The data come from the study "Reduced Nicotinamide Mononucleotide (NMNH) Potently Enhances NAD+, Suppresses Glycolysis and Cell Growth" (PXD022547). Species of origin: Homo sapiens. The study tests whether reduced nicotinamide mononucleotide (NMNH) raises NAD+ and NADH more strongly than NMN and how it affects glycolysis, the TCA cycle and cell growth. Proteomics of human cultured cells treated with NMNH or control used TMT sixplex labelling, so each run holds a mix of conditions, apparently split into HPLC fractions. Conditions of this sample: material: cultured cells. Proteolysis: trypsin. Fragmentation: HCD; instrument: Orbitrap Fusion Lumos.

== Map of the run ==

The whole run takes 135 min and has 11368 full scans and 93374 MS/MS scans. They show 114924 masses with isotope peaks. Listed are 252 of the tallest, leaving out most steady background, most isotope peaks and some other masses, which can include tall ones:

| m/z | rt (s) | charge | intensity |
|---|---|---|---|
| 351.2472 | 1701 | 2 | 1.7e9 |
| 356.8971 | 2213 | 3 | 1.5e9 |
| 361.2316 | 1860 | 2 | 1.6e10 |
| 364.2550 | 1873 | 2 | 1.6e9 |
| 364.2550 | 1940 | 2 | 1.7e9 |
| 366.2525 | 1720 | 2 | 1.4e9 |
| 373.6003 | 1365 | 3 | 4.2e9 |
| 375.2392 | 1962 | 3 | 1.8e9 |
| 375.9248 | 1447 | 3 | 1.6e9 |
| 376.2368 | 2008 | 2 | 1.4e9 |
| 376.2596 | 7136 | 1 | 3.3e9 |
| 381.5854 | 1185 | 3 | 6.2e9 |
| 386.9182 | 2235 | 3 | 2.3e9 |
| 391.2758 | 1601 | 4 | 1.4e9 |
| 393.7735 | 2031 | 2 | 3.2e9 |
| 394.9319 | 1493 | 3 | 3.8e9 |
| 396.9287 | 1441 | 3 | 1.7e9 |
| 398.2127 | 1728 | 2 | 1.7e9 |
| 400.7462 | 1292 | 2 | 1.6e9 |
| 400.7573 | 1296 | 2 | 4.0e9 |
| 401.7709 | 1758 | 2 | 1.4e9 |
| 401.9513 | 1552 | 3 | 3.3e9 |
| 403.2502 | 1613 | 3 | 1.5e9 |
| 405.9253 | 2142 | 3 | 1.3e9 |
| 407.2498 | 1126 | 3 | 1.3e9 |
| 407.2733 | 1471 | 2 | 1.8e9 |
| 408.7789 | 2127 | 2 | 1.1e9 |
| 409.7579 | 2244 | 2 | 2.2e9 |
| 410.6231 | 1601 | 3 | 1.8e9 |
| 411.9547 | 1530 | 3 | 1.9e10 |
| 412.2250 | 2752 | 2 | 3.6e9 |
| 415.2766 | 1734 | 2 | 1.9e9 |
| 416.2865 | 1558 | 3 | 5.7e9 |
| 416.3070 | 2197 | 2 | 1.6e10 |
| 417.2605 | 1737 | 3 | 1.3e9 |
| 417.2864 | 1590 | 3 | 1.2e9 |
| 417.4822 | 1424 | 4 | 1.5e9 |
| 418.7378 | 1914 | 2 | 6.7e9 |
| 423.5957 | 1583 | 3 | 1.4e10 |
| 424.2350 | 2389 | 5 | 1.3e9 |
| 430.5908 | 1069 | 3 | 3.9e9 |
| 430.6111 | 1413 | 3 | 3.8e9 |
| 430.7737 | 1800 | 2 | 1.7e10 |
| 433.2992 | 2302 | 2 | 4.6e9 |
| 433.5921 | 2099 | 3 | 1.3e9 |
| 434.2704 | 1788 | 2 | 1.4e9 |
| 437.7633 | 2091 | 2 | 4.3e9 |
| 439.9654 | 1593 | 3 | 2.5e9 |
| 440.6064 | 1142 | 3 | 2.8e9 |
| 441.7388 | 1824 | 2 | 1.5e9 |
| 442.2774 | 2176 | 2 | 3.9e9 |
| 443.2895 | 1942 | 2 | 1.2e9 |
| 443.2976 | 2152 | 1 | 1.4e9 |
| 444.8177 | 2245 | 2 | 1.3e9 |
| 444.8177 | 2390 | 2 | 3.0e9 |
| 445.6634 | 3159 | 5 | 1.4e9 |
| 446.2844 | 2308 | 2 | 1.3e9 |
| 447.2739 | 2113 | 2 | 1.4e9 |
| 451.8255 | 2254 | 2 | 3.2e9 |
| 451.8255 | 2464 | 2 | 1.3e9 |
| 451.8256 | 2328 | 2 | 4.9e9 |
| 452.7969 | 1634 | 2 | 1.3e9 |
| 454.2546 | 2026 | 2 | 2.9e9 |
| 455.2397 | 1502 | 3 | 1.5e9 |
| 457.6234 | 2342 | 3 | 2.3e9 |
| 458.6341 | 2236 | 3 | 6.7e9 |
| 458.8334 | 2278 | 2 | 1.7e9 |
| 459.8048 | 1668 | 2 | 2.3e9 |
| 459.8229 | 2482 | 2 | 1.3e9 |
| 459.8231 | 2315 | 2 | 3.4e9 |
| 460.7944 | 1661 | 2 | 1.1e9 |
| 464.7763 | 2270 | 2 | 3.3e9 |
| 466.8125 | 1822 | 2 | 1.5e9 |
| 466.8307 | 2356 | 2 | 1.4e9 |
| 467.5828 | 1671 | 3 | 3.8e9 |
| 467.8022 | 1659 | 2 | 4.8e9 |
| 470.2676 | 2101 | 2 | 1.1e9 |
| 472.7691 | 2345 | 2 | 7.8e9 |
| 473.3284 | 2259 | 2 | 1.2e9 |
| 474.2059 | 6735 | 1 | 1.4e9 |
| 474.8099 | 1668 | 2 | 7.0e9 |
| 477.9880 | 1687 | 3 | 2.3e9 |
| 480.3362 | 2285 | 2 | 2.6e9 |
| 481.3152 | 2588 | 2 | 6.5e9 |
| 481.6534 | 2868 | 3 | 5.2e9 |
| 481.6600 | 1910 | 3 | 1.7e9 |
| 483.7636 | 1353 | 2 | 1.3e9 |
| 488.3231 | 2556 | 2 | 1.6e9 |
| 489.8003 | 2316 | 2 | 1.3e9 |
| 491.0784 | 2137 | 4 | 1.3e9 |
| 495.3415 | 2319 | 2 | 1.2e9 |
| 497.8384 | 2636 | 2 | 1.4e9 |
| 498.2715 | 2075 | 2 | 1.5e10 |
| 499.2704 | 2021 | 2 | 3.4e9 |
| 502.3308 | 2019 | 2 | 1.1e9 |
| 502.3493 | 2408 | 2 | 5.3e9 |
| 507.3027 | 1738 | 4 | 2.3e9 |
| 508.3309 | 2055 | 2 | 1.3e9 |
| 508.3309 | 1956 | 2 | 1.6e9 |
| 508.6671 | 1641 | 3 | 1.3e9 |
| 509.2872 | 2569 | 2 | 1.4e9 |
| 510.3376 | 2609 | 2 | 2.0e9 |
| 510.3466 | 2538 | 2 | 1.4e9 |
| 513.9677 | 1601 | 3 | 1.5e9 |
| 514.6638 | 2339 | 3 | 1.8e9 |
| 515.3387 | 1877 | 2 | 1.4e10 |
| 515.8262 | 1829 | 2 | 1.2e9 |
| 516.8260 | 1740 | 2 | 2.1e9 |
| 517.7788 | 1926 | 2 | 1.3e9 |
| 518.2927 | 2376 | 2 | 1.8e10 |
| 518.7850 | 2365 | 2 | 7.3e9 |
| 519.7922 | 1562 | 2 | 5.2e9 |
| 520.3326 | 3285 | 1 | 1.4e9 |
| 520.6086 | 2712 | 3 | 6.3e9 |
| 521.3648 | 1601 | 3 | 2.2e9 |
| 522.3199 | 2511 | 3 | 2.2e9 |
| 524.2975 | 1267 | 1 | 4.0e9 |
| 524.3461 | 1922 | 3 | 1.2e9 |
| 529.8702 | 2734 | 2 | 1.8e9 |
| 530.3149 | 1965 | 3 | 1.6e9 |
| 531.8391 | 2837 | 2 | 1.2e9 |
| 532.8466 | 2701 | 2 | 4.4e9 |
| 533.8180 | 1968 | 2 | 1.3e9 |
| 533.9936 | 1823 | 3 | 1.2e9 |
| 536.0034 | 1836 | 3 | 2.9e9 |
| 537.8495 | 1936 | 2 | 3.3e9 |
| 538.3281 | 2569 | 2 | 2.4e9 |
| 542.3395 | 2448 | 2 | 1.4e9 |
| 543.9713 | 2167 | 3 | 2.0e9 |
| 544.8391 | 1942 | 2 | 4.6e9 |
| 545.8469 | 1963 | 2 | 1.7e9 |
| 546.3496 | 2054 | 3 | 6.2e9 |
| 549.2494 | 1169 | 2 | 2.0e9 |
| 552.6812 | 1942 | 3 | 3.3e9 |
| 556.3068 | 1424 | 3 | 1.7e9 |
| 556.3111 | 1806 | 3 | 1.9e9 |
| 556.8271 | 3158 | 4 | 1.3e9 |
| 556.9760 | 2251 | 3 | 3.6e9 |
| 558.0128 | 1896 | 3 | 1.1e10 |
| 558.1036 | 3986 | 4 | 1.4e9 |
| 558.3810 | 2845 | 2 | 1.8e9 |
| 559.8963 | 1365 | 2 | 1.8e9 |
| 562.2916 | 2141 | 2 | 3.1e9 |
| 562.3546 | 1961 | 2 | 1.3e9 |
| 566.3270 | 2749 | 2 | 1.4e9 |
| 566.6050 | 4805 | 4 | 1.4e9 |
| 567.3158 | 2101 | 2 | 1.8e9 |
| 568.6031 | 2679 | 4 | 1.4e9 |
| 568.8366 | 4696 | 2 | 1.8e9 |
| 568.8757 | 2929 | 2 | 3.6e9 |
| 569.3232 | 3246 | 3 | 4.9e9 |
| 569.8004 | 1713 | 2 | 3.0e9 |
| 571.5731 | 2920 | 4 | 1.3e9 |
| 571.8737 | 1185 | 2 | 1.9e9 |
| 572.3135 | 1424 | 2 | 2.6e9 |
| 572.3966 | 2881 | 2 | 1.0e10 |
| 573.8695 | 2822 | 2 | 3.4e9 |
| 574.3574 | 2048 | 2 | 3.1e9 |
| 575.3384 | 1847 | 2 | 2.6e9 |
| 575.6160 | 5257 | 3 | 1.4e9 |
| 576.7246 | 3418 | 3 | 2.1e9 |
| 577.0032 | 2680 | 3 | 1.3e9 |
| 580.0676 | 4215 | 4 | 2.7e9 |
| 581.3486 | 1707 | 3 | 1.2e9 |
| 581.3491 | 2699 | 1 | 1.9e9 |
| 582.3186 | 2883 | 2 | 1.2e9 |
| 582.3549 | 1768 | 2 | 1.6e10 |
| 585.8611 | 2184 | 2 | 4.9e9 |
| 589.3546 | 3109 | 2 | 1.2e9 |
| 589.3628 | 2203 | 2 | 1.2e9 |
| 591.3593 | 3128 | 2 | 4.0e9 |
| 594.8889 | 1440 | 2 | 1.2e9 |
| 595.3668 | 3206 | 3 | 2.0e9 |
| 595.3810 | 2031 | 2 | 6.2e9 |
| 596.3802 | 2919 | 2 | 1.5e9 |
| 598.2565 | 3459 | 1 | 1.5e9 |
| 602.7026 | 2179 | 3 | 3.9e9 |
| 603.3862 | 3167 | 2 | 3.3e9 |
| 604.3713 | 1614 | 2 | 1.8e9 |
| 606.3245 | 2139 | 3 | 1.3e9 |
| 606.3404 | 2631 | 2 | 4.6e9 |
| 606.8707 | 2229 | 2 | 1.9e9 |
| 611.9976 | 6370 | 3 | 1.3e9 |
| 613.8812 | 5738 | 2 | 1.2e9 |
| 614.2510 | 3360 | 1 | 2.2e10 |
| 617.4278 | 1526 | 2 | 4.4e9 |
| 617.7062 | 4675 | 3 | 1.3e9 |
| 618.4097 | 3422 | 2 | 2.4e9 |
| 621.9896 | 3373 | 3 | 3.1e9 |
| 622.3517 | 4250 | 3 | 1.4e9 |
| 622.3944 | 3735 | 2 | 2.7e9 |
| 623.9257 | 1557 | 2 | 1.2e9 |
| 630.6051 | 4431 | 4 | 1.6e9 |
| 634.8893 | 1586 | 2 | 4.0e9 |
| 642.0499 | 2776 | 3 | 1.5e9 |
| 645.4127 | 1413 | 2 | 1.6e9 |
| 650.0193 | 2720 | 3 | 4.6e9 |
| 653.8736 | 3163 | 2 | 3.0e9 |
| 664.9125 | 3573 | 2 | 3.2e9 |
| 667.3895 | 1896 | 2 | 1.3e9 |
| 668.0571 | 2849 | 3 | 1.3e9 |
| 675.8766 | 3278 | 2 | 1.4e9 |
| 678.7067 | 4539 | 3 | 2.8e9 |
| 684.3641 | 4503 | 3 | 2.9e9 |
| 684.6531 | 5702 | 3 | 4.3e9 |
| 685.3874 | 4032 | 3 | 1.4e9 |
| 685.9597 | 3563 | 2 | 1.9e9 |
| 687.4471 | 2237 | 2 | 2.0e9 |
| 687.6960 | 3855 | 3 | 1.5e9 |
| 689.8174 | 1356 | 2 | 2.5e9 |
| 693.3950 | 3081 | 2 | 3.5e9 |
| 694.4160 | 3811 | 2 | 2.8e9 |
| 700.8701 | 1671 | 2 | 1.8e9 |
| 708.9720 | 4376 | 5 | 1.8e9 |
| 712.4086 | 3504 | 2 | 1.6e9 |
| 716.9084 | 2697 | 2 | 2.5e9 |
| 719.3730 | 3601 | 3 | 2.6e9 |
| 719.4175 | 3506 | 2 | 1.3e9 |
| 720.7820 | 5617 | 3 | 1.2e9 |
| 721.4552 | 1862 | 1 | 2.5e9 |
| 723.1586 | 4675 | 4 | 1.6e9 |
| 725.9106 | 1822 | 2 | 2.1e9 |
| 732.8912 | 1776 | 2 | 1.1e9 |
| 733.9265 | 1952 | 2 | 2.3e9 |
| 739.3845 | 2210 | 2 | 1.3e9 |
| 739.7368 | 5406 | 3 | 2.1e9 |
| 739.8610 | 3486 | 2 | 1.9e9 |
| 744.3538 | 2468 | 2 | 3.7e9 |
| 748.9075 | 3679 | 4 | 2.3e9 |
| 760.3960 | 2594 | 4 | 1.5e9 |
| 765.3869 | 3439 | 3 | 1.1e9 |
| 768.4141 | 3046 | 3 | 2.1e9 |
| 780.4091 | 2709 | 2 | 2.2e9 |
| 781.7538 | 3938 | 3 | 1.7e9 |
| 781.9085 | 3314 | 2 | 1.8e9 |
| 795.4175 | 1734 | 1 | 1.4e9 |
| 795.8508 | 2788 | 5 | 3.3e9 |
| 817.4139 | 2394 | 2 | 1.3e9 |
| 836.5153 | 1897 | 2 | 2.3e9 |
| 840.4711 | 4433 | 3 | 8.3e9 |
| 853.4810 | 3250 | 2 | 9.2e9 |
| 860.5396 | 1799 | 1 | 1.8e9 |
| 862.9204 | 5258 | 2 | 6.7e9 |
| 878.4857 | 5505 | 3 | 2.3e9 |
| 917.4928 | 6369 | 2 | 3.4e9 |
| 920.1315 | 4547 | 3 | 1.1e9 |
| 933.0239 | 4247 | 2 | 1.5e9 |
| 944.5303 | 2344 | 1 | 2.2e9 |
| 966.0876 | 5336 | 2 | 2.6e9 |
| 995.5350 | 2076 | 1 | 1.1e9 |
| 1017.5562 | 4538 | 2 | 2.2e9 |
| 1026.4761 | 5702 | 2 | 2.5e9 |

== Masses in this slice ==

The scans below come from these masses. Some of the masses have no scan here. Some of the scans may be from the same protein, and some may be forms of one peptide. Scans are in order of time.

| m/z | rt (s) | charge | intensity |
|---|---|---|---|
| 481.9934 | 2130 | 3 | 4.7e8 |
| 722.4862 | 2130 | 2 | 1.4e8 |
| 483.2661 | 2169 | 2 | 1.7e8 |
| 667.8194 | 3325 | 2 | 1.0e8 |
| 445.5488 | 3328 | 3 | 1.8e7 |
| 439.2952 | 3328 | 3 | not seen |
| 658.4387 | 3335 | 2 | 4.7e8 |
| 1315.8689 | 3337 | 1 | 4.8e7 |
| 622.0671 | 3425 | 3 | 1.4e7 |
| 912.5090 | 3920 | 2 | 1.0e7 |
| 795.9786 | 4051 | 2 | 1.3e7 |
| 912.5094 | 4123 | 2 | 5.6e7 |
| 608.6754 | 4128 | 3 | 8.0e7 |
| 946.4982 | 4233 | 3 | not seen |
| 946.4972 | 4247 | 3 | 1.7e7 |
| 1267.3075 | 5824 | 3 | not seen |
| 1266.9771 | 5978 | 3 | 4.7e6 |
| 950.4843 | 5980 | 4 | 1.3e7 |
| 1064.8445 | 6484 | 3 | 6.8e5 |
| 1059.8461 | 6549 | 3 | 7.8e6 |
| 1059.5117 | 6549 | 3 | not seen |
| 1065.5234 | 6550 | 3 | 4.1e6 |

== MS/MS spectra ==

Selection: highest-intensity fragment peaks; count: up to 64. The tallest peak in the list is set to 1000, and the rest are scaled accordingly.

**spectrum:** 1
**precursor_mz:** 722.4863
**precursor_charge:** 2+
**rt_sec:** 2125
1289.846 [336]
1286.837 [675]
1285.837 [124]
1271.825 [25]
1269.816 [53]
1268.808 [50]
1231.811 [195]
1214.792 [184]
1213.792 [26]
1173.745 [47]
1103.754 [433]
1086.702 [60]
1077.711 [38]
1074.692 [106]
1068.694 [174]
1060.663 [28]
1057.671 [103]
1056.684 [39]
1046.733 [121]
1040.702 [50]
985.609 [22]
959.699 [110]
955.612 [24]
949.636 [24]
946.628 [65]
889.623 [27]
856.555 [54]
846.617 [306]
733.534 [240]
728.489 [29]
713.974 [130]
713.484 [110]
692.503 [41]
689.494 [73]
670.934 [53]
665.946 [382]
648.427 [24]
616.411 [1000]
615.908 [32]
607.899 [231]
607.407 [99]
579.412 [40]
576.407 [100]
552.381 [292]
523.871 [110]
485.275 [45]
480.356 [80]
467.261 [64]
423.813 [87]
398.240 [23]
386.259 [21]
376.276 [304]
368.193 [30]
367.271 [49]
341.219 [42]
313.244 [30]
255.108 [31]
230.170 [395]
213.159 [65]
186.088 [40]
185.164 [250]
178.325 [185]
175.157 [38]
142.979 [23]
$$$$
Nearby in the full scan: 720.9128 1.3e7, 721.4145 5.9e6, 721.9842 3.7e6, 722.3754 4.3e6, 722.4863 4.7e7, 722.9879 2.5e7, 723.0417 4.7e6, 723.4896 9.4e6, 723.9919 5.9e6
Peak assignments: 376.28 y1; 733.53 y2; 846.62 y3; 959.70 y4; 480.36 y4++; 1046.73 y5; 523.87 y5++; 1103.75 y6; 552.38 y6++; 1231.81 y7; 616.41 y7++; 665.95 y8++; 213.16 b2; 341.22 b3; 398.24 b4; 485.28 b5; 1068.69 b8; 1213.79 y7-H2O; 1214.79 y7-NH3; 607.41 y7-H2O++; 607.90 y7-NH3++; 467.26 b5-H2O; 185.16 a2; 1040.70 a8; 713.48 prec-H2O++; 713.97 prec-NH3++; 186.09 QG internal; 230.17 whole tag
Rank 1: LVQGSILK[+229.1629]K[+229.1629]
Confidence: 0.99

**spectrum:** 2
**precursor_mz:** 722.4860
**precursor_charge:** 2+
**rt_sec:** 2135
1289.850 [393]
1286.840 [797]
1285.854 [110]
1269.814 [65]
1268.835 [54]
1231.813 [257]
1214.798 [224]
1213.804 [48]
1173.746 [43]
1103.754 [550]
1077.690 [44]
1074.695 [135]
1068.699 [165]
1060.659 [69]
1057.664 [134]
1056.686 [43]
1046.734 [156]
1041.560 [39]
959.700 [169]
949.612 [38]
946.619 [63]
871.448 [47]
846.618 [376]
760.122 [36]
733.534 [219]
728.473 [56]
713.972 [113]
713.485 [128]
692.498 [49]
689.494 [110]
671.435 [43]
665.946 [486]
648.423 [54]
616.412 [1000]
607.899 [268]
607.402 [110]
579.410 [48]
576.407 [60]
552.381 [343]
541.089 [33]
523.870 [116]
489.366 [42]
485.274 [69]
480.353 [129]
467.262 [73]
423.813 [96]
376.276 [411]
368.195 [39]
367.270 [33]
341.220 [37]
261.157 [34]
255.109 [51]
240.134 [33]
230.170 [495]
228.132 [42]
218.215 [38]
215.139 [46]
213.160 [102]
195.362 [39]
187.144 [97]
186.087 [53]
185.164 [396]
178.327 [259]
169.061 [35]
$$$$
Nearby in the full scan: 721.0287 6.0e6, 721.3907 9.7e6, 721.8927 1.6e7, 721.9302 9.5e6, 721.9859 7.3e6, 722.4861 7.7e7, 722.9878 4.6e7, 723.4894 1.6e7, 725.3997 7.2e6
Same precursor as scan 1 and at about the same time. Shared peaks include that scan's y4++, y5, y5++, y6, y6++, y7, y7++ and y8++.
Peak assignments: 376.28 y1; 733.53 y2; 846.62 y3; 959.70 y4; 480.35 y4++; 1046.73 y5; 523.87 y5++; 1103.75 y6; 552.38 y6++; 1231.81 y7; 616.41 y7++; 665.95 y8++; 213.16 b2; 341.22 b3; 485.27 b5; 1068.70 b8; 1213.80 y7-H2O; 1214.80 y7-NH3; 607.40 y7-H2O++; 607.90 y7-NH3++; 467.26 b5-H2O; 185.16 a2; 713.49 prec-H2O++; 713.97 prec-NH3++; 186.09 QG internal; 228.13 VQ internal; 230.17 whole tag
Rank 1: LVQGSILK[+229.1629]K[+229.1629]
Confidence: 0.99

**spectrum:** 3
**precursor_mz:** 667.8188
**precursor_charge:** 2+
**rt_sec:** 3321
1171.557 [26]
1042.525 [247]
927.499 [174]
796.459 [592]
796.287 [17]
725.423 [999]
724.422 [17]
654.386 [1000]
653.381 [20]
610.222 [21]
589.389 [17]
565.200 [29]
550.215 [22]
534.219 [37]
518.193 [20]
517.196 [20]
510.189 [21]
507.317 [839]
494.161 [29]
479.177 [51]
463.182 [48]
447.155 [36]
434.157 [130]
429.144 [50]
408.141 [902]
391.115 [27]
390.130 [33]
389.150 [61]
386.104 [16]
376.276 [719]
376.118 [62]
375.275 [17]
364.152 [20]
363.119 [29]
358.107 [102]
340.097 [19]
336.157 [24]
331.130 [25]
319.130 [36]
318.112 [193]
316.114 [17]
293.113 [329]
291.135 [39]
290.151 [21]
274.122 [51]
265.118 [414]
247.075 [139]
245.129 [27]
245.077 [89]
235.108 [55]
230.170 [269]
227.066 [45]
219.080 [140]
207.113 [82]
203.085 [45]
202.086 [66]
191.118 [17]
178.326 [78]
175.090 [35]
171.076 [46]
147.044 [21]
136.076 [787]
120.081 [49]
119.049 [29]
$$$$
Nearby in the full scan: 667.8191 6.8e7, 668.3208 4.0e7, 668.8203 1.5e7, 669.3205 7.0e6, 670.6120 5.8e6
Peak assignments: 376.28 y1; 507.32 y2; 654.39 y3; 725.42 y4; 796.46 y5; 927.50 y6; 1042.53 y7; 293.11 b2; 408.14 b3; 610.22 b5; 390.13 b3-H2O; 265.12 a2; 175.09 MA-CO internal; 203.09 MA internal; 219.08 DM-CO internal; 227.07 ED-H2O internal; 245.08 ED internal; 247.08 DM internal; 274.12 MAA internal; 290.15 AAF internal; 318.11 DMA internal; 358.11 EDM-H2O internal; 376.12 EDM internal; 389.15 DMAA internal; 447.16 EDMA internal; 120.08 F immonium; 136.08 Y immonium; 230.17 whole tag
Rank 1: YEDMAAFMK[+229.1629]
Confidence: 0.99

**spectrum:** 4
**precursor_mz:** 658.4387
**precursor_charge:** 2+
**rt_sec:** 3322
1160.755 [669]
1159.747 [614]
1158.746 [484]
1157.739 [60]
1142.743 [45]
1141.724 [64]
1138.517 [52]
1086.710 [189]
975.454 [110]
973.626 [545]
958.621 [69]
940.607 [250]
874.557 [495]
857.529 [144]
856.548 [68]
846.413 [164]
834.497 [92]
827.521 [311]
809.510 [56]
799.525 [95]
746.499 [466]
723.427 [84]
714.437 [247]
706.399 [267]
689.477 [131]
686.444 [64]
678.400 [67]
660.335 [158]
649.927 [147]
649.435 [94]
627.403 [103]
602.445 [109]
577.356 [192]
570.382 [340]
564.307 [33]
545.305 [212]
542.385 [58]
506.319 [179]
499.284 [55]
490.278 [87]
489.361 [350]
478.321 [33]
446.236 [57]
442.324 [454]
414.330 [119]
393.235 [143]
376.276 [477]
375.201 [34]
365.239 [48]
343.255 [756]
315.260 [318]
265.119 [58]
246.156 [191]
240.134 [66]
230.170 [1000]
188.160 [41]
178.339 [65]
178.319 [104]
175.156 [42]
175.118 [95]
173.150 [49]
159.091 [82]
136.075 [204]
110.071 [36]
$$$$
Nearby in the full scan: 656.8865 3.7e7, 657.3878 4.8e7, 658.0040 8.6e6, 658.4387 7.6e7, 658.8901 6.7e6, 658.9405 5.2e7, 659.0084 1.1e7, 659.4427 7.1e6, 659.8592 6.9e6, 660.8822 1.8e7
Peak assignments: 376.28 y1; 489.36 y2; 602.45 y3; 689.48 y4; 746.50 y5; 874.56 y6; 973.63 y7; 343.26 b1; 442.32 b2; 570.38 b3; 627.40 b4; 714.44 b5; 827.52 b6; 940.61 b7; 365.24 y5-NH3++; 856.55 y6-H2O; 857.53 y6-NH3; 809.51 b6-H2O; 315.26 a1; 414.33 a2; 542.39 a3; 686.44 a5; 799.53 a6; 649.44 prec-H2O++; 649.93 prec-NH3++; 230.17 whole tag
Rank 1: [+229.1629]-LVQGSILK[+229.1629]
Confidence: 0.99

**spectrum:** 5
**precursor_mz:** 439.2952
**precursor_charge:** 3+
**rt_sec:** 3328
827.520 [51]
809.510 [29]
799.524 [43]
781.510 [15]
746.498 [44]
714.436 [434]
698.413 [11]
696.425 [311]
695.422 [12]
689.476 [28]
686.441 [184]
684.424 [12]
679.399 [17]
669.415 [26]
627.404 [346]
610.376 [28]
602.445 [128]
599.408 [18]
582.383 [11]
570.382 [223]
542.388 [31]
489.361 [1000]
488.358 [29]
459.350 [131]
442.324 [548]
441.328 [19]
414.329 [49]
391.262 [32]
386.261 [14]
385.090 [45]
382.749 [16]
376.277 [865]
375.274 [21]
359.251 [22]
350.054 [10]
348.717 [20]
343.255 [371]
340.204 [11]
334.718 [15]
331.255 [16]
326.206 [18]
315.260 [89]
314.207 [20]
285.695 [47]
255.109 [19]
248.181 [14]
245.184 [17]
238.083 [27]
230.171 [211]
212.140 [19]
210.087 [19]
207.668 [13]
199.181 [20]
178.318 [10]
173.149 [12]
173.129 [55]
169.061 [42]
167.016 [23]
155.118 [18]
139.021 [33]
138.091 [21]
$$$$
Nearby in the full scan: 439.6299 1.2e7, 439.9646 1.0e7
The same neutral mass as scan 4, in a different charge state and at about the same time. Recurring here: scan 4's b4, b5, b6, y1, y2, y3, y4 and y5.
Peak assignments: 376.28 y1; 489.36 y2; 245.18 y2++; 602.45 y3; 689.48 y4; 746.50 y5; 343.26 b1; 442.32 b2; 570.38 b3; 627.40 b4; 714.44 b5; 827.52 b6; 359.25 y1-NH3; 610.38 b4-NH3; 696.43 b5-H2O; 809.51 b6-H2O; 315.26 a1; 414.33 a2; 542.39 a3; 599.41 a4; 686.44 a5; 799.52 a6; 314.21 SIL internal; 230.17 whole tag
Rank 1: [+229.1629]-LVQGSILK[+229.1629]
Confidence: 0.99

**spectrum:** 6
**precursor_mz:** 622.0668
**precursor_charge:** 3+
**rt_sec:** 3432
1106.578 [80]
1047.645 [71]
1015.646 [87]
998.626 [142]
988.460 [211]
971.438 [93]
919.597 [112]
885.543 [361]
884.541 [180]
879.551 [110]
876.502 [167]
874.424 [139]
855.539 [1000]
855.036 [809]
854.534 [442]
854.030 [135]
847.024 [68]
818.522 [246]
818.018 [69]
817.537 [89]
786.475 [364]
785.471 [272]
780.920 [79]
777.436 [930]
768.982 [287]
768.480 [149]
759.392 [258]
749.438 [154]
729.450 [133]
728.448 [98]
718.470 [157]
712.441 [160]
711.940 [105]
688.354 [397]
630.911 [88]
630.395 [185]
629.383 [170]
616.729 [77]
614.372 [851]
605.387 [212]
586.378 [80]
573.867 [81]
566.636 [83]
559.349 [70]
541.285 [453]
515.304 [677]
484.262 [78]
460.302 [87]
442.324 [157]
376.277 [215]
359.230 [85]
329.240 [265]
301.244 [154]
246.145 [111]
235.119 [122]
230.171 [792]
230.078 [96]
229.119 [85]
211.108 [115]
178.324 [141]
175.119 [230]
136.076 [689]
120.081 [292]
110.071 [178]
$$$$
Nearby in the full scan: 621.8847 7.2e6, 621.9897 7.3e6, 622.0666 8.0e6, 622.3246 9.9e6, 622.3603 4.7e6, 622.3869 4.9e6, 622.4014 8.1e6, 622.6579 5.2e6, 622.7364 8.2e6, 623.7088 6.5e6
Peak assignments: 376.28 y1; 919.60 y4; 460.30 y4++; 1047.65 y5; 573.87 y6++; 711.94 y8++; 768.48 y9++; 329.24 b1; 442.32 b2; 605.39 b3; 718.47 b4; 817.54 b5; 301.24 a1; 136.08 Y immonium; 230.17 whole tag; 712.44 y8++ M+1
Rank 1: [+229.1629]-VLYLVQGEK[+229.1629]K[+229.1629]
Confidence: 0.99
Probable co-eluting peptide: [+229.1629]-LGDVYVNDAFGTAHR [z=3] - 175.12 y1; 484.26 y4; 515.30 b3; 541.29 y5; 614.37 b4; 688.35 y6; 759.39 y7; 777.44 b5; 876.50 b6; 988.46 y9

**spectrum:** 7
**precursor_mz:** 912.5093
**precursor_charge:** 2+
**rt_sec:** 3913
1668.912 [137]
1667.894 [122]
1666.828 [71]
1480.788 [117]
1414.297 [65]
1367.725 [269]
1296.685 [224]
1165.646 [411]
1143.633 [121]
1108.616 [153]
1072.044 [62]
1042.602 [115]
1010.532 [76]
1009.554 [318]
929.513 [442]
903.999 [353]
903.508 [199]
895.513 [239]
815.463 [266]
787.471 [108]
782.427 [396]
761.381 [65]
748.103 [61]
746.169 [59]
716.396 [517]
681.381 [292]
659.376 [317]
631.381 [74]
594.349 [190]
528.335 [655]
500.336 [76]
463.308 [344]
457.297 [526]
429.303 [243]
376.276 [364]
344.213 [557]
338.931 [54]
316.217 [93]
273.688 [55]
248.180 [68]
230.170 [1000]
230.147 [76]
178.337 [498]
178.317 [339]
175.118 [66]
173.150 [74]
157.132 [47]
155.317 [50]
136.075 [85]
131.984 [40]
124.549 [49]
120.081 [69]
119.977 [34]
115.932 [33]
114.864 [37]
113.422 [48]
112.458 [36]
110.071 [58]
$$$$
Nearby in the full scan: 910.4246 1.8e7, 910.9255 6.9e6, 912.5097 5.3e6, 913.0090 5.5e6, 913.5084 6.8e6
Peak assignments: 376.28 y1; 463.31 y2; 594.35 y3; 681.38 y4; 782.43 y5; 895.51 y6; 1009.55 y7; 1108.62 y8; 1165.65 y9; 1296.69 y10; 1367.73 y11; 344.21 b1; 457.30 b2; 528.34 b3; 659.38 b4; 716.40 b5; 815.46 b6; 929.51 b7; 1042.60 b8; 1143.63 b9; 316.22 a1; 429.30 a2; 500.34 a3; 631.38 a4; 787.47 a6; 903.51 prec-H2O++; 904.00 prec-NH3++; 230.17 whole tag
Rank 1: [+229.1629]-NLAMGVNLTSMSK[+229.1629]
Confidence: 0.99

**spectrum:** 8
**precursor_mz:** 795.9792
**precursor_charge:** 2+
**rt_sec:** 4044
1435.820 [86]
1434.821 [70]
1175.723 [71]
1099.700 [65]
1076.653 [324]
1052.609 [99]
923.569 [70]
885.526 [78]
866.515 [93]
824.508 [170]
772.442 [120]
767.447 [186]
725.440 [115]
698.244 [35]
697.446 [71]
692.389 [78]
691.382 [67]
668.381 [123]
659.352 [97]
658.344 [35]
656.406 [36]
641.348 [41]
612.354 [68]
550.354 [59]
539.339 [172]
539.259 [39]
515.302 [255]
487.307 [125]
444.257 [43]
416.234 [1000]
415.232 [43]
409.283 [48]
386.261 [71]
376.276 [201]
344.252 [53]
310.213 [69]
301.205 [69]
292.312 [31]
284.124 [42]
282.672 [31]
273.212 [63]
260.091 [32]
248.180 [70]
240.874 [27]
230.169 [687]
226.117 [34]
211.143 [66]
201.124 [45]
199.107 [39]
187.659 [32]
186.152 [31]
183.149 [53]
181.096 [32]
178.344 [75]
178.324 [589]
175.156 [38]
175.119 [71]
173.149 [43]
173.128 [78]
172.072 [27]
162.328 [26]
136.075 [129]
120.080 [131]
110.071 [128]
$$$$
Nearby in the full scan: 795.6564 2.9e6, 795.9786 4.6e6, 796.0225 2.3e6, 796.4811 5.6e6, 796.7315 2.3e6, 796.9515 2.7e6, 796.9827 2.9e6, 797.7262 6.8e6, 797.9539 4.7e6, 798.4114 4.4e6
Peak assignments: 376.28 y1; 539.34 y2; 668.38 y3; 767.45 y4; 866.52 y5; 1076.65 y7; 1175.72 y8; 301.21 b1; 416.23 b2; 515.30 b3; 612.35 b4; 725.44 b5; 824.51 b6; 923.57 b7; 1052.61 b8; 273.21 a1; 487.31 a3; 697.45 a5; 183.15 PL-CO internal; 211.14 PL internal; 310.21 VPL internal; 409.28 VPLV internal; 136.08 Y immonium; 230.17 whole tag
Rank 1: [+229.1629]-ADVPLVVEYK[+229.1629]
Confidence: 0.99

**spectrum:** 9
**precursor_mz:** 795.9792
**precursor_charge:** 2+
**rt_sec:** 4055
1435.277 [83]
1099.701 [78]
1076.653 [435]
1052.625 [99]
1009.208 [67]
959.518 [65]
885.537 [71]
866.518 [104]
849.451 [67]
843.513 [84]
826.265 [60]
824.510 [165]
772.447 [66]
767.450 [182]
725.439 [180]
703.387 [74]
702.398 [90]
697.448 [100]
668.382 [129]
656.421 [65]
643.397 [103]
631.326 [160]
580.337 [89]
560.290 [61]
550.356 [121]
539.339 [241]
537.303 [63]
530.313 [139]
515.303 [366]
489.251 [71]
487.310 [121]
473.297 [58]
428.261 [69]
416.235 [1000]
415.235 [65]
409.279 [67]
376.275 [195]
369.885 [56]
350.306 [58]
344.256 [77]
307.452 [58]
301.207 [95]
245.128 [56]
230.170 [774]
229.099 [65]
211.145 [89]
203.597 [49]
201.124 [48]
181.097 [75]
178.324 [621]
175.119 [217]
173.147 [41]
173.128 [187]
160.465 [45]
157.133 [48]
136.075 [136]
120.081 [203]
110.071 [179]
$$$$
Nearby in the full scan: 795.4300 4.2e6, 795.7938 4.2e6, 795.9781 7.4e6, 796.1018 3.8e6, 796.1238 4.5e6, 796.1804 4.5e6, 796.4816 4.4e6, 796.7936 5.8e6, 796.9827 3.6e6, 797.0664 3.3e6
Same precursor as scan 8 and at about the same time. The peaks in common include that scan's b6, b8, y1, y2, y3, y4, y5 and y7.
Peak assignments: 376.28 y1; 539.34 y2; 668.38 y3; 767.45 y4; 866.52 y5; 1076.65 y7; 301.21 b1; 416.24 b2; 515.30 b3; 725.44 b5; 824.51 b6; 1052.63 b8; 530.31 y7-NH3++; 487.31 a3; 697.45 a5; 211.15 PL internal; 409.28 VPLV internal; 136.08 Y immonium; 230.17 whole tag
Rank 1: [+229.1629]-ADVPLVVEYK[+229.1629]
Confidence: 0.99

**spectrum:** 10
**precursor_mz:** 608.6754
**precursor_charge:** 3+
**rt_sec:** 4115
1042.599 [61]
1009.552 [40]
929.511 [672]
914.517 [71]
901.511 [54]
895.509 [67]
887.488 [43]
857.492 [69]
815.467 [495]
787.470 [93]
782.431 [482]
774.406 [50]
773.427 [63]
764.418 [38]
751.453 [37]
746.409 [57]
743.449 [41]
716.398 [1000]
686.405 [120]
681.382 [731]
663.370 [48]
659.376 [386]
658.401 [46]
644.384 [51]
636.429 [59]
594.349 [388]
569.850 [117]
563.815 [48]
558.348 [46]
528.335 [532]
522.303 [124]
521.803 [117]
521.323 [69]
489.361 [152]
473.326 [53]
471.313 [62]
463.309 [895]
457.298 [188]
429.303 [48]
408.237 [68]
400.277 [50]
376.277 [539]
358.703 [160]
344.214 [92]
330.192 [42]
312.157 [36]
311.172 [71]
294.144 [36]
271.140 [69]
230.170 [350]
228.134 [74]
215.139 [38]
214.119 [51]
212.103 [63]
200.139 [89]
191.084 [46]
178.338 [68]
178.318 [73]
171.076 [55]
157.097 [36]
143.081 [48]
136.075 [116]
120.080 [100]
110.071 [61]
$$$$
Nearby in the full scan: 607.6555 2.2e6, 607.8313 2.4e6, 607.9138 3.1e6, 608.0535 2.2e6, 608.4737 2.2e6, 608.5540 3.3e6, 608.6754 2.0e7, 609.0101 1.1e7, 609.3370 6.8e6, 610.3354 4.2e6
The same neutral mass as scan 7, at another charge, but 3 min later. Recurring here: that scan's b8, y1, y2, y3, y4, y5, y6 and y7.
Peak assignments: 376.28 y1; 463.31 y2; 594.35 y3; 681.38 y4; 782.43 y5; 895.51 y6; 1009.55 y7; 344.21 b1; 457.30 b2; 528.34 b3; 659.38 b4; 716.40 b5; 815.47 b6; 929.51 b7; 1042.60 b8; 663.37 y4-H2O; 764.42 y5-H2O; 429.30 a2; 787.47 a6; 901.51 a7; 157.10 GV internal; 200.14 NL-CO internal; 214.12 VN internal; 215.14 LT internal; 228.13 NL internal; 271.14 GVN internal; 230.17 whole tag
Rank 1: [+229.1629]-NLAMGVNLTSMSK[+229.1629]
Confidence: 0.99

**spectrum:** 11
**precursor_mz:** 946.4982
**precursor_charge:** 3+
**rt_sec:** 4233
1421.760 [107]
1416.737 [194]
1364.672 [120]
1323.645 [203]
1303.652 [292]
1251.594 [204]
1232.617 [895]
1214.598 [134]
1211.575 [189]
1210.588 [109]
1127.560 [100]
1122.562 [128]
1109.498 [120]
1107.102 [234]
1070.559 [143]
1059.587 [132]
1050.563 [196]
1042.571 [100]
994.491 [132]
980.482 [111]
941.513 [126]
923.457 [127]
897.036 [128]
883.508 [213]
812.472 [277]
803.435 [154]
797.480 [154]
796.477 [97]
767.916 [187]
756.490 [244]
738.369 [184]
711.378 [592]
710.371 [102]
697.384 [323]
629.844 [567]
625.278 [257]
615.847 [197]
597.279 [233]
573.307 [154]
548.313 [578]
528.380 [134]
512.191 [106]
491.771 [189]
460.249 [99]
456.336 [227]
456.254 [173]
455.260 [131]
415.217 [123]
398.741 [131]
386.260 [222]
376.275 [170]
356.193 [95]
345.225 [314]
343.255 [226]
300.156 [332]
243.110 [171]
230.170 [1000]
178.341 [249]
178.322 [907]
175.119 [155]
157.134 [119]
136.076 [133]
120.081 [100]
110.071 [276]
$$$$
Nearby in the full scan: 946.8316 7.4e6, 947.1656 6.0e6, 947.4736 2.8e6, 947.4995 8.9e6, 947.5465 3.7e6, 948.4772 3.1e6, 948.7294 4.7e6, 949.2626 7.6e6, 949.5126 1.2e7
Peak assignments: 1232.62 y9; 1303.65 y10; 1416.74 y11; 1050.56 y14++; 1107.10 y15++; 300.16 b3; 625.28 b6; 738.37 b7; 548.31 b8++; 629.84 b9++; 1421.76 b10; 711.38 b10++; 767.92 b11++; 803.44 b12++; 1214.60 y9-H2O; 157.13 a2; 597.28 a6; 797.48 LK[+229.1629]YY internal; 812.47 PK[+229.1629]IED internal; 941.51 PK[+229.1629]IEDE internal; 110.07 H immonium; 136.08 Y immonium; 230.17 whole tag
Rank 1: IADMGHLK[+229.1629]YYLAPK[+229.1629]IEDEEGS
Confidence: 0.90

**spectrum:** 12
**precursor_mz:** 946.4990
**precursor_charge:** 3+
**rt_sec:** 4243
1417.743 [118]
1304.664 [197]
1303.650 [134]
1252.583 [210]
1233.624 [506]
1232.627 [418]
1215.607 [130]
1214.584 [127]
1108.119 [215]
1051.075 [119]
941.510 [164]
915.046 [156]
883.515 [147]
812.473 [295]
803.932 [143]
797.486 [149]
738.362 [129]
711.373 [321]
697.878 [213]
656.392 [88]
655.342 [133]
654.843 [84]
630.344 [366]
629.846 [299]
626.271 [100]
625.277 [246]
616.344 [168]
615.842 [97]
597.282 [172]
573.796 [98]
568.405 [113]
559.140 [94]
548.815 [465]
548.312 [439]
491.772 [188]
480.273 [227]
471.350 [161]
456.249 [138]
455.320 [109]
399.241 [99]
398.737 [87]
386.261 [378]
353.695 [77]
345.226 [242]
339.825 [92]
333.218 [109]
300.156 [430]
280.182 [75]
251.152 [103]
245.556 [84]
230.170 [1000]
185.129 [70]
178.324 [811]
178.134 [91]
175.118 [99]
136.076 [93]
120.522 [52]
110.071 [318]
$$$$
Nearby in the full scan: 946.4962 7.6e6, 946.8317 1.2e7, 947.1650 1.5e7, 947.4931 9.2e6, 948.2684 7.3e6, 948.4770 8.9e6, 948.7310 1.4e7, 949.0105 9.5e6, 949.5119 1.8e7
The same precursor as scan 11 and at about the same time. The peaks in common include that scan's b3, b6, b7, b8++, b9++, b10++, y9 and y10.
Peak assignments: 1232.63 y9; 1303.65 y10; 185.13 b2; 300.16 b3; 625.28 b6; 738.36 b7; 548.31 b8++; 629.85 b9++; 711.37 b10++; 1215.61 y9-NH3; 597.28 a6; 568.41 PK[+229.1629]I internal; 812.47 PK[+229.1629]IED internal; 941.51 PK[+229.1629]IEDE internal; 110.07 H immonium; 136.08 Y immonium; 230.17 whole tag; 548.82 b8++ M+1; 630.34 b9++ M+1; 1233.62 y9 M+1; 1304.66 y10 M+1
Rank 1: IADMGHLK[+229.1629]YYLAPK[+229.1629]IEDEEGS
Confidence: 0.90

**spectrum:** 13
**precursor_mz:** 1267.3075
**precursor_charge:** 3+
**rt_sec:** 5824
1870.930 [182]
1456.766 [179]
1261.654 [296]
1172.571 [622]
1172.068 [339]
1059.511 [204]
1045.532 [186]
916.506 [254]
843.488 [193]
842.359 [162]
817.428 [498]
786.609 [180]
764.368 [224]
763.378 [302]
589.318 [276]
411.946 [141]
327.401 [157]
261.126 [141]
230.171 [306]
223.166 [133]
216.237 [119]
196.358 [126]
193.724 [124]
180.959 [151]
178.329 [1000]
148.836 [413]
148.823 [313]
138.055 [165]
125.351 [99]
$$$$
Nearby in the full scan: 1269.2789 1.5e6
Peak assignments: 763.38 y7; 1059.51 y16++; 1172.57 y18++; 589.32 b3; 817.43 b5; 916.51 b6; 1045.53 b7; 1456.77 b11; 1261.65 prec-NH3+++; 230.17 whole tag
Rank 1: [+229.1629]-LMDLDVEQLGIPEQ[+0.9840]EYSC[+57.0215]VVK[+229.1629]MPSGEFAR
Confidence: 0.20
Also possible: [+229.1629]-LMDLDVEQLGIPEQEYSC[+57.0215]VVK[+229.1629]MPSGEFAR with an M+1 precursor, probability 0.10

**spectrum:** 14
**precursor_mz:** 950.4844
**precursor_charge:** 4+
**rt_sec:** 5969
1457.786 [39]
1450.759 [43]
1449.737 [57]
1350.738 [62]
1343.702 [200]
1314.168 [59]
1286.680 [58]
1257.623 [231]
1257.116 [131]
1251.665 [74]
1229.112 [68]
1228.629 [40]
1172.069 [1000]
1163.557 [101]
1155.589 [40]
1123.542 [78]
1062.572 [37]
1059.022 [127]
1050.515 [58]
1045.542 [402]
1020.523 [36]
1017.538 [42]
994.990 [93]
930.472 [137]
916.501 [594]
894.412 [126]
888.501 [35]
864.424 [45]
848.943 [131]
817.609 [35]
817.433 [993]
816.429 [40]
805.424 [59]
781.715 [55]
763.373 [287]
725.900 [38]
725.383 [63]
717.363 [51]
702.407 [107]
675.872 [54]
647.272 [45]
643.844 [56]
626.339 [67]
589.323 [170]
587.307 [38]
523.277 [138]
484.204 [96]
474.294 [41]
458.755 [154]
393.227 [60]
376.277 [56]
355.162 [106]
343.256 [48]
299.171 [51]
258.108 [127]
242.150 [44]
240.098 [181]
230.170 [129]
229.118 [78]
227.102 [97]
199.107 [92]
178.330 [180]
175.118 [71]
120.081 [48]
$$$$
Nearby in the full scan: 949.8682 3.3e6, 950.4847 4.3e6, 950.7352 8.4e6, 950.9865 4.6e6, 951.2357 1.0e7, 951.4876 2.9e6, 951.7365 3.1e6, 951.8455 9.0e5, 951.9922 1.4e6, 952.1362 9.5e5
Peak assignments: 175.12 y1; 393.23 y3; 763.37 y7; 894.41 y8; 1251.67 y9; 626.34 y9++; 1350.74 y10; 675.87 y10++; 805.42 y12++; 848.94 y13++; 930.47 y14++; 994.99 y15++; 1059.02 y16++; 1123.54 y17++; 1172.07 y18++; 781.72 y18+++; 1257.12 y20++; 343.26 b1; 474.29 b2; 589.32 b3; 702.41 b4; 817.43 b5; 916.50 b6; 1045.54 b7; 1286.68 b9; 1343.70 b10; 1050.52 y16-NH3++; 1163.56 y18-NH3++; 1155.59 b8-H2O; 888.50 a6; 199.11 PE-CO internal; 227.10 PE internal; 229.12 DL internal; 240.10 EQ-H2O internal; 242.15 QL internal; 258.11 EQ internal; 299.17 QLG internal; 355.16 PEQ internal; 484.20 PEQE internal; 120.08 F immonium; 230.17 whole tag; 1257.62 y20++ M+1
Rank 1: [+229.1629]-LMDLDVEQLGIPEQEYSC[+57.0215]VVK[+229.1629]MPSGEFAR
Confidence: 0.99

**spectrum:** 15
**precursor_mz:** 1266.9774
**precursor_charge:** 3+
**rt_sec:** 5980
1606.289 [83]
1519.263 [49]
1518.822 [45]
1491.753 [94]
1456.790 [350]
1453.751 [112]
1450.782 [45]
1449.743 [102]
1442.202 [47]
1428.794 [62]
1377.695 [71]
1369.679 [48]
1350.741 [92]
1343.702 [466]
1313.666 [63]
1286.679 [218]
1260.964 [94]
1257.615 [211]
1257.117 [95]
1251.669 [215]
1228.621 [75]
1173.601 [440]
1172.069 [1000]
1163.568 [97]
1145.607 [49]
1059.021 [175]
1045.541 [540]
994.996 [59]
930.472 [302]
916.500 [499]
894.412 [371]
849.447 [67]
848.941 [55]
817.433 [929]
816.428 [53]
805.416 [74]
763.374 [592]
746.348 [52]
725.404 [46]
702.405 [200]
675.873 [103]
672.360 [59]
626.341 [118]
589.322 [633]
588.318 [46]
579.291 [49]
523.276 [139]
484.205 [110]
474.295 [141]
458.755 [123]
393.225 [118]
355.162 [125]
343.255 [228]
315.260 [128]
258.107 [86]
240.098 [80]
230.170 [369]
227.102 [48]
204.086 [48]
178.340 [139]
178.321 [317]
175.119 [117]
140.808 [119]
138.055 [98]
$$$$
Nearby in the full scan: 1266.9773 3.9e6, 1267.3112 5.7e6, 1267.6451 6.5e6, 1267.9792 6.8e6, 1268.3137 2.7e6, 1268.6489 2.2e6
The same neutral mass as scan 14, in a different charge state and at about the same time. Shared peaks include scan 14's y10++, y12++, y13++, y14++, y15++, y16++, y18++ and y20++.
Peak assignments: 175.12 y1; 393.23 y3; 579.29 y5; 763.37 y7; 894.41 y8; 1251.67 y9; 626.34 y9++; 1350.74 y10; 675.87 y10++; 725.40 y11++; 805.42 y12++; 848.94 y13++; 930.47 y14++; 995.00 y15++; 1059.02 y16++; 1172.07 y18++; 1228.62 y19++; 1257.12 y20++; 1313.67 y21++; 1377.70 y22++; 1442.20 y23++; 1491.75 y24++; 343.26 b1; 474.30 b2; 589.32 b3; 702.41 b4; 817.43 b5; 916.50 b6; 1045.54 b7; 1173.60 b8; 1286.68 b9; 1343.70 b10; 1456.79 b11; 746.35 y7-NH3; 1163.57 y18-NH3++; 315.26 a1; 1145.61 a8; 1428.79 a11; 1260.96 prec-H2O+++; 227.10 PE internal; 240.10 EQ-H2O internal; 258.11 EQ internal; 355.16 PEQ internal; 484.21 PEQE internal; 230.17 whole tag; 849.45 y13++ M+1; 1257.62 y20++ M+1
Rank 1: [+229.1629]-LMDLDVEQLGIPEQEYSC[+57.0215]VVK[+229.1629]MPSGEFAR
Confidence: 0.99

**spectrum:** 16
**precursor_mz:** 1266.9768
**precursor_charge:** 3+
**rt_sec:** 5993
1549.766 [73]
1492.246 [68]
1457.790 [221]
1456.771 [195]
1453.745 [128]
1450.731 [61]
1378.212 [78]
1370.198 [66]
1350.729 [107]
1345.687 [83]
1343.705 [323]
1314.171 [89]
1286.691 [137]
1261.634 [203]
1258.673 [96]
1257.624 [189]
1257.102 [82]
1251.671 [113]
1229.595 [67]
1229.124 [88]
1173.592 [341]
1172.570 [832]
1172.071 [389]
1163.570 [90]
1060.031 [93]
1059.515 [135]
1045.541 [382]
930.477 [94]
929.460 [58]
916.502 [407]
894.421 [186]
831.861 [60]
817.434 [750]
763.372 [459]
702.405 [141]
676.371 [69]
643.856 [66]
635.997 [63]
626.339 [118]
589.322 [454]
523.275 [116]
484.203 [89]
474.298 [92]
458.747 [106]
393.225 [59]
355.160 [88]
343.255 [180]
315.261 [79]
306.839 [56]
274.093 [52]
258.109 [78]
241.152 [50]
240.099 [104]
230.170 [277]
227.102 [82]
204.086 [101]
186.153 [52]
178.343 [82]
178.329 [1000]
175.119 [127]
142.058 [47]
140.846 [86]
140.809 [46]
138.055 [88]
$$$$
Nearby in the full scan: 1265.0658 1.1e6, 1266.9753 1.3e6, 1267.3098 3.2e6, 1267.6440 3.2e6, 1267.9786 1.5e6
The same neutral mass as scan 14, in a different charge state and at about the same time. Recurring here: scan 14's y3, y7, y8, y9, y9++, y10, y14++ and y18++.
Peak assignments: 175.12 y1; 393.23 y3; 763.37 y7; 894.42 y8; 1251.67 y9; 626.34 y9++; 1350.73 y10; 930.48 y14++; 1172.07 y18++; 343.26 b1; 474.30 b2; 589.32 b3; 702.41 b4; 817.43 b5; 916.50 b6; 1045.54 b7; 1173.59 b8; 1286.69 b9; 1343.71 b10; 1163.57 y18-NH3++; 315.26 a1; 227.10 PE internal; 240.10 EQ-H2O internal; 258.11 EQ internal; 355.16 PEQ internal; 484.20 PEQE internal; 230.17 whole tag; 1172.57 y18++ M+1
Rank 1: [+229.1629]-LMDLDVEQLGIPEQEYSC[+57.0215]VVK[+229.1629]MPSGEFAR
Confidence: 0.99

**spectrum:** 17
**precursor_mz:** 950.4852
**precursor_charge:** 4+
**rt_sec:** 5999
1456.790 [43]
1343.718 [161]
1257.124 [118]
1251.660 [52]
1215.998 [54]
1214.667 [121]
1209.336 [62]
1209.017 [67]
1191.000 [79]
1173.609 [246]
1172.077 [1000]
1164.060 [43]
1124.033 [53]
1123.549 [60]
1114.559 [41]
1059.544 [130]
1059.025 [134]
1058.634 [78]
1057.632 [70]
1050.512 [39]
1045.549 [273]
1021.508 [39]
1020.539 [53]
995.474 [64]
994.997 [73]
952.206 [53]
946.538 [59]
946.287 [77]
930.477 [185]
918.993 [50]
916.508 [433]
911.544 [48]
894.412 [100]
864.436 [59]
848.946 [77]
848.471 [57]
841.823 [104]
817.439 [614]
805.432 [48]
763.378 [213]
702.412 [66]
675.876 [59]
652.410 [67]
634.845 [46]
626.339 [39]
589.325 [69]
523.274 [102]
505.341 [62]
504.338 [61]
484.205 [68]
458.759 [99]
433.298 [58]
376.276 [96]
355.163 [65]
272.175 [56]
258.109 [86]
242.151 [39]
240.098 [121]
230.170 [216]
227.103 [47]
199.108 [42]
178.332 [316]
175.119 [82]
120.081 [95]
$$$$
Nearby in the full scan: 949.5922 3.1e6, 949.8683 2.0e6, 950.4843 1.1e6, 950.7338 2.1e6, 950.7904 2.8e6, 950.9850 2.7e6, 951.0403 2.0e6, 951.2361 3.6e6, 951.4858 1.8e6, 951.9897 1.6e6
Same neutral mass as scan 15, at another charge and at about the same time. The peaks in common include that scan's y10++, y12++, y13++, y14++, y15++, y16++, y18++ and y20++.
Peak assignments: 175.12 y1; 763.38 y7; 894.41 y8; 1251.66 y9; 626.34 y9++; 675.88 y10++; 805.43 y12++; 848.95 y13++; 930.48 y14++; 995.00 y15++; 1059.03 y16++; 1123.55 y17++; 1172.08 y18++; 1257.12 y20++; 589.33 b3; 702.41 b4; 817.44 b5; 916.51 b6; 1045.55 b7; 1173.61 b8; 1343.72 b10; 1456.79 b11; 1050.51 y16-NH3++; 1114.56 y17-H2O++; 199.11 PE-CO internal; 227.10 PE internal; 240.10 EQ-H2O internal; 242.15 QL internal; 258.11 EQ internal; 355.16 PEQ internal; 484.21 PEQE internal; 120.08 F immonium; 230.17 whole tag
Rank 1: [+229.1629]-LMDLDVEQLGIPEQEYSC[+57.0215]VVK[+229.1629]MPSGEFAR
Confidence: 0.99

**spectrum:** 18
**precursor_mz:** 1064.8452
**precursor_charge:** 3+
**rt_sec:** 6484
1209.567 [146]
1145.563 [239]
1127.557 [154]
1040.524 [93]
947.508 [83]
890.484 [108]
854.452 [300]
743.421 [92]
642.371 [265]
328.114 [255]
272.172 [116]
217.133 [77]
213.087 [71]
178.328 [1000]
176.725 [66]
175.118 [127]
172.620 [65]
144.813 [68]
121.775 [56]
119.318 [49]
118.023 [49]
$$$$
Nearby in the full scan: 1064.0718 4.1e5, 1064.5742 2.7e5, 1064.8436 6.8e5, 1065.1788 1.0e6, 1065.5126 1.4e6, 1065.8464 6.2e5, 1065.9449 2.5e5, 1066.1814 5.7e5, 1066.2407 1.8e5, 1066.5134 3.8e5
Peak assignments: 175.12 y1; 272.17 y2; 642.37 y5; 854.45 y7; 1040.52 y8; 1127.56 y9; 743.42 b5; 890.48 b6; 947.51 b7; 1209.57 b9; 1145.56 b9-CH4SO; 213.09 DP internal; 328.11 PDD internal
Rank 1: [+229.1629]-LLDDGFGM[+15.9949]DPFPDDLTASWPDWALPR
Confidence: 0.90

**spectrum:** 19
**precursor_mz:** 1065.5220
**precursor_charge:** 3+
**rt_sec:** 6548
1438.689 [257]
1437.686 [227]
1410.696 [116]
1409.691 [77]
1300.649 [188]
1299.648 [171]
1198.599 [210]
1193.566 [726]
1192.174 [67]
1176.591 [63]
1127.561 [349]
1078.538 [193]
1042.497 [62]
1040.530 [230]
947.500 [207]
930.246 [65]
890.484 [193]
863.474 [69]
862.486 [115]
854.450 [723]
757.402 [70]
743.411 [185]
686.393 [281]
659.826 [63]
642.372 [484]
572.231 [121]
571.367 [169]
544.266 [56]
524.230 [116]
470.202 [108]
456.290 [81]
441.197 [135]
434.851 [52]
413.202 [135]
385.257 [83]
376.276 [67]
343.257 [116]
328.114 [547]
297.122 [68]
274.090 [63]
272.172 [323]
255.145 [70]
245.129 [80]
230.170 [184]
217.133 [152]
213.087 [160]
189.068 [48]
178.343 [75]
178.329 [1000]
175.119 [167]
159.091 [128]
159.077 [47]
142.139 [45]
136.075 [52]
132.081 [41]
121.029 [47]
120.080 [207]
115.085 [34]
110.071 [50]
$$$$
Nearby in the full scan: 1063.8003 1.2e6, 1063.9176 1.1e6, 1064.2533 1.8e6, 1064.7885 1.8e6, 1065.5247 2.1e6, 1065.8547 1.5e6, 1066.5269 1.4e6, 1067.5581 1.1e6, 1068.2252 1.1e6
Peak assignments: 175.12 y1; 272.17 y2; 385.26 y3; 456.29 y4; 642.37 y5; 757.40 y6; 854.45 y7; 1040.53 y8; 1127.56 y9; 1198.60 y10; 1299.65 y11; 343.26 b1; 571.37 b3; 686.39 b4; 743.41 b5; 890.48 b6; 947.50 b7; 1078.54 b8; 1193.57 b9; 1437.69 b11; 255.15 y2-NH3; 862.49 a6; 1409.69 a11; 159.08 AS internal; 189.07 GM internal; 213.09 DP internal; 217.13 PF-CO internal; 245.13 PF internal; 470.20 PDWA internal; 120.08 F immonium; 159.09 W immonium; 230.17 whole tag; 1300.65 y11 M+1; 1410.70 a11 M+1; 1438.69 b11 M+1
Rank 1: [+229.1629]-LLDDGFGMDPFP[+15.9949]DDLTASWPDWALPR with an M+2 precursor
Confidence: 0.70
Also possible: [+229.1629]-LLDDGFGMDP[+15.9949]FPDDLTASWPDWALPR with an M+2 precursor, probability 0.15

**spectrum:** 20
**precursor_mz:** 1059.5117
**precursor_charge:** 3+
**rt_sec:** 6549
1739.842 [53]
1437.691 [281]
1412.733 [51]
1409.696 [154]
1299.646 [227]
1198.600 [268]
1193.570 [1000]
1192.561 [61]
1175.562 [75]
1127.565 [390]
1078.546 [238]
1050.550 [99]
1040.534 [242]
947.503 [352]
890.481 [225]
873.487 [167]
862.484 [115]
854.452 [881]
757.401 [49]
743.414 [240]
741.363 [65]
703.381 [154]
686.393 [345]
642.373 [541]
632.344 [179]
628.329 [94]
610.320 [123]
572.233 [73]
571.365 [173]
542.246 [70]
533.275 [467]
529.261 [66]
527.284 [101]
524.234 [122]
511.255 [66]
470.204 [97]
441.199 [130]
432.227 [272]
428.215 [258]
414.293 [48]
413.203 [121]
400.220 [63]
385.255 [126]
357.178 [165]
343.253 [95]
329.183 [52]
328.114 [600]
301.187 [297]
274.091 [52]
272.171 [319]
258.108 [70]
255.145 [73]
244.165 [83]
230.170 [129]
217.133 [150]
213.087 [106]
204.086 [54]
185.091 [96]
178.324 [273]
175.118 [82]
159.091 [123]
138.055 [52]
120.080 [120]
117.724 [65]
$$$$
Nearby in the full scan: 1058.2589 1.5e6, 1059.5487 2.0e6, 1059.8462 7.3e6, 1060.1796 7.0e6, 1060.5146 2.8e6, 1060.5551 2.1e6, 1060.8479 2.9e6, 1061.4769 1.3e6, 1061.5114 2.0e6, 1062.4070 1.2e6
Relative to scan 18, the neutral mass is about 16.00 Da lighter. The peaks in common include scan 18's b6, b7, y1, y2, y5, y7, y8 and y9. Shifted by that mass: scan 18's b9 to 1193.57.
Peak assignments: 175.12 y1; 272.17 y2; 385.26 y3; 642.37 y5; 757.40 y6; 854.45 y7; 1040.53 y8; 1127.57 y9; 1198.60 y10; 1299.65 y11; 1412.73 y12; 1739.84 y15; 343.25 b1; 571.37 b3; 686.39 b4; 743.41 b5; 890.48 b6; 947.50 b7; 1078.55 b8; 1193.57 b9; 1437.69 b11; 255.15 y2-NH3; 1175.56 b9-H2O; 862.48 a6; 1050.55 a8; 1409.70 a11; 185.09 DP-CO internal; 213.09 DP internal; 328.11 PDD internal; 441.20 PDDL internal; 470.20 PDWA internal; 542.25 PDDLT internal; 572.23 PFPDD internal; 120.08 F immonium; 159.09 W immonium; 230.17 whole tag
Rank 1: [+229.1629]-LLDDGFGMDPFPDDLTASWPDWALPR
Confidence: 0.99

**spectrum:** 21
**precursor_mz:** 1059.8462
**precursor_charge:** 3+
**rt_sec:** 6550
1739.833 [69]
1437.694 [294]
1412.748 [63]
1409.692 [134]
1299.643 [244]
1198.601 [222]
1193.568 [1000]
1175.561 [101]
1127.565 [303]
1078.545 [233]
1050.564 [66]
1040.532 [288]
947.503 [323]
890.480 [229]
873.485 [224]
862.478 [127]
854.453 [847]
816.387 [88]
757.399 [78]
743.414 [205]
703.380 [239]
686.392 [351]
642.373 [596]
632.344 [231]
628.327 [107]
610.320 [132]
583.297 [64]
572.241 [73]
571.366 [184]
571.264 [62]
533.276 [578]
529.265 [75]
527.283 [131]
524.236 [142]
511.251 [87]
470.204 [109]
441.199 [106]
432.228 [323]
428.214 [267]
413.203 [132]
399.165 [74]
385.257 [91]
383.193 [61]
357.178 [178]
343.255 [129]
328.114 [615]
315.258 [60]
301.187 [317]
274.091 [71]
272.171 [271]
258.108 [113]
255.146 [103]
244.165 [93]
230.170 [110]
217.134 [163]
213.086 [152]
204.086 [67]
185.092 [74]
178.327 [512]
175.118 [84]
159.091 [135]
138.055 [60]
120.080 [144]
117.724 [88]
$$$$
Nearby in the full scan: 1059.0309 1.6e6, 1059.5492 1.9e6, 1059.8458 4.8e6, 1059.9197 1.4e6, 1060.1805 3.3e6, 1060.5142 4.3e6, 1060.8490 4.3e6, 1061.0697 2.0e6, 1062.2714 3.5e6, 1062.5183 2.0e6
Peak assignments: 175.12 y1; 272.17 y2; 385.26 y3; 642.37 y5; 757.40 y6; 854.45 y7; 1040.53 y8; 1127.57 y9; 1198.60 y10; 1299.64 y11; 1739.83 y15; 343.26 b1; 571.37 b3; 686.39 b4; 743.41 b5; 890.48 b6; 947.50 b7; 1078.55 b8; 1193.57 b9; 1437.69 b11; 255.15 y2-NH3; 1175.56 b9-H2O; 315.26 a1; 1409.69 a11; 185.09 DP-CO internal; 213.09 DP internal; 328.11 PDD internal; 399.17 WPD internal; 441.20 PDDL internal; 470.20 PDWA internal; 120.08 F immonium; 159.09 W immonium; 230.17 whole tag
Rank 1: [+229.1629]-LLDDGFGMDPFPDDLTASWPDWALPR with an M+1 precursor
Confidence: 0.99

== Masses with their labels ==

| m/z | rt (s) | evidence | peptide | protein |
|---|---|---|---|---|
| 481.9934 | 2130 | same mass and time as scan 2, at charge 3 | LVQGSILK[+229.1629]K[+229.1629] | PCNA |
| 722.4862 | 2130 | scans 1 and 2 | LVQGSILK[+229.1629]K[+229.1629] | PCNA |
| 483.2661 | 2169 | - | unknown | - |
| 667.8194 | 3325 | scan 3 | YEDMAAFMK[+229.1629] | SFN |
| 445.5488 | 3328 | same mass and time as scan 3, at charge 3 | YEDMAAFMK[+229.1629] | SFN |
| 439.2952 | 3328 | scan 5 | [+229.1629]-LVQGSILK[+229.1629] | PCNA |
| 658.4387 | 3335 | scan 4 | [+229.1629]-LVQGSILK[+229.1629] | PCNA |
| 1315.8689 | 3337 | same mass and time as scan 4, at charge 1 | [+229.1629]-LVQGSILK[+229.1629] | PCNA |
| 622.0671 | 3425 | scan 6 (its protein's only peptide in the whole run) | [+229.1629]-VLYLVQGEK[+229.1629]K[+229.1629] | DCTN4 (rests on one peptide) |
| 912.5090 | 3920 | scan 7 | [+229.1629]-NLAMGVNLTSMSK[+229.1629] | PCNA |
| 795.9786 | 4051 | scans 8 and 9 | [+229.1629]-ADVPLVVEYK[+229.1629] | PCNA |
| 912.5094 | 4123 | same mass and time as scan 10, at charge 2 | [+229.1629]-NLAMGVNLTSMSK[+229.1629] | PCNA |
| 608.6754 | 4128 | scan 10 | [+229.1629]-NLAMGVNLTSMSK[+229.1629] | PCNA |
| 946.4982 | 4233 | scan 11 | IADMGHLK[+229.1629]YYLAPK[+229.1629]IEDEEGS | PCNA |
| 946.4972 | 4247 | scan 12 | IADMGHLK[+229.1629]YYLAPK[+229.1629]IEDEEGS | PCNA |
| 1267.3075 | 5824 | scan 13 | [+229.1629]-LMDLDVEQLGIPEQ[+0.9840]EYSC[+57.0215]VVK[+229.1629]MPSGEFAR (only a guess) | PCNA, if the peptide is right |
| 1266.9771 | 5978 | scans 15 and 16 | [+229.1629]-LMDLDVEQLGIPEQEYSC[+57.0215]VVK[+229.1629]MPSGEFAR | PCNA |
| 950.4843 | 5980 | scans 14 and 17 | [+229.1629]-LMDLDVEQLGIPEQEYSC[+57.0215]VVK[+229.1629]MPSGEFAR | PCNA |
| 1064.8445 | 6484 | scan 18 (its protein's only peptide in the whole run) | [+229.1629]-LLDDGFGM[+15.9949]DPFPDDLTASWPDWALPR | HSPB8 (rests on one peptide) |
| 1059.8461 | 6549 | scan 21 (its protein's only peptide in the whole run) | [+229.1629]-LLDDGFGMDPFPDDLTASWPDWALPR with an M+1 precursor | HSPB8 (rests on one peptide) |
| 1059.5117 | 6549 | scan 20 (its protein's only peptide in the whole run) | [+229.1629]-LLDDGFGMDPFPDDLTASWPDWALPR | HSPB8 (rests on one peptide) |
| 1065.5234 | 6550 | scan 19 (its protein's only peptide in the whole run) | [+229.1629]-LLDDGFGMDPFP[+15.9949]DDLTASWPDWALPR with an M+2 precursor (site uncertain) | HSPB8 (rests on one peptide) |

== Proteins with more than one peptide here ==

- Scans 1, 2, 4, 5, 7, 8, 9, 10, 11, 12, 14, 15, 16 and 17: 6 peptides of Proliferating cell nuclear antigen (PCNA, P12004). These scans cover residues 6-14, 65-77, 118-146 and 231-261 of its 261 residues. Scan 13 may belong here too.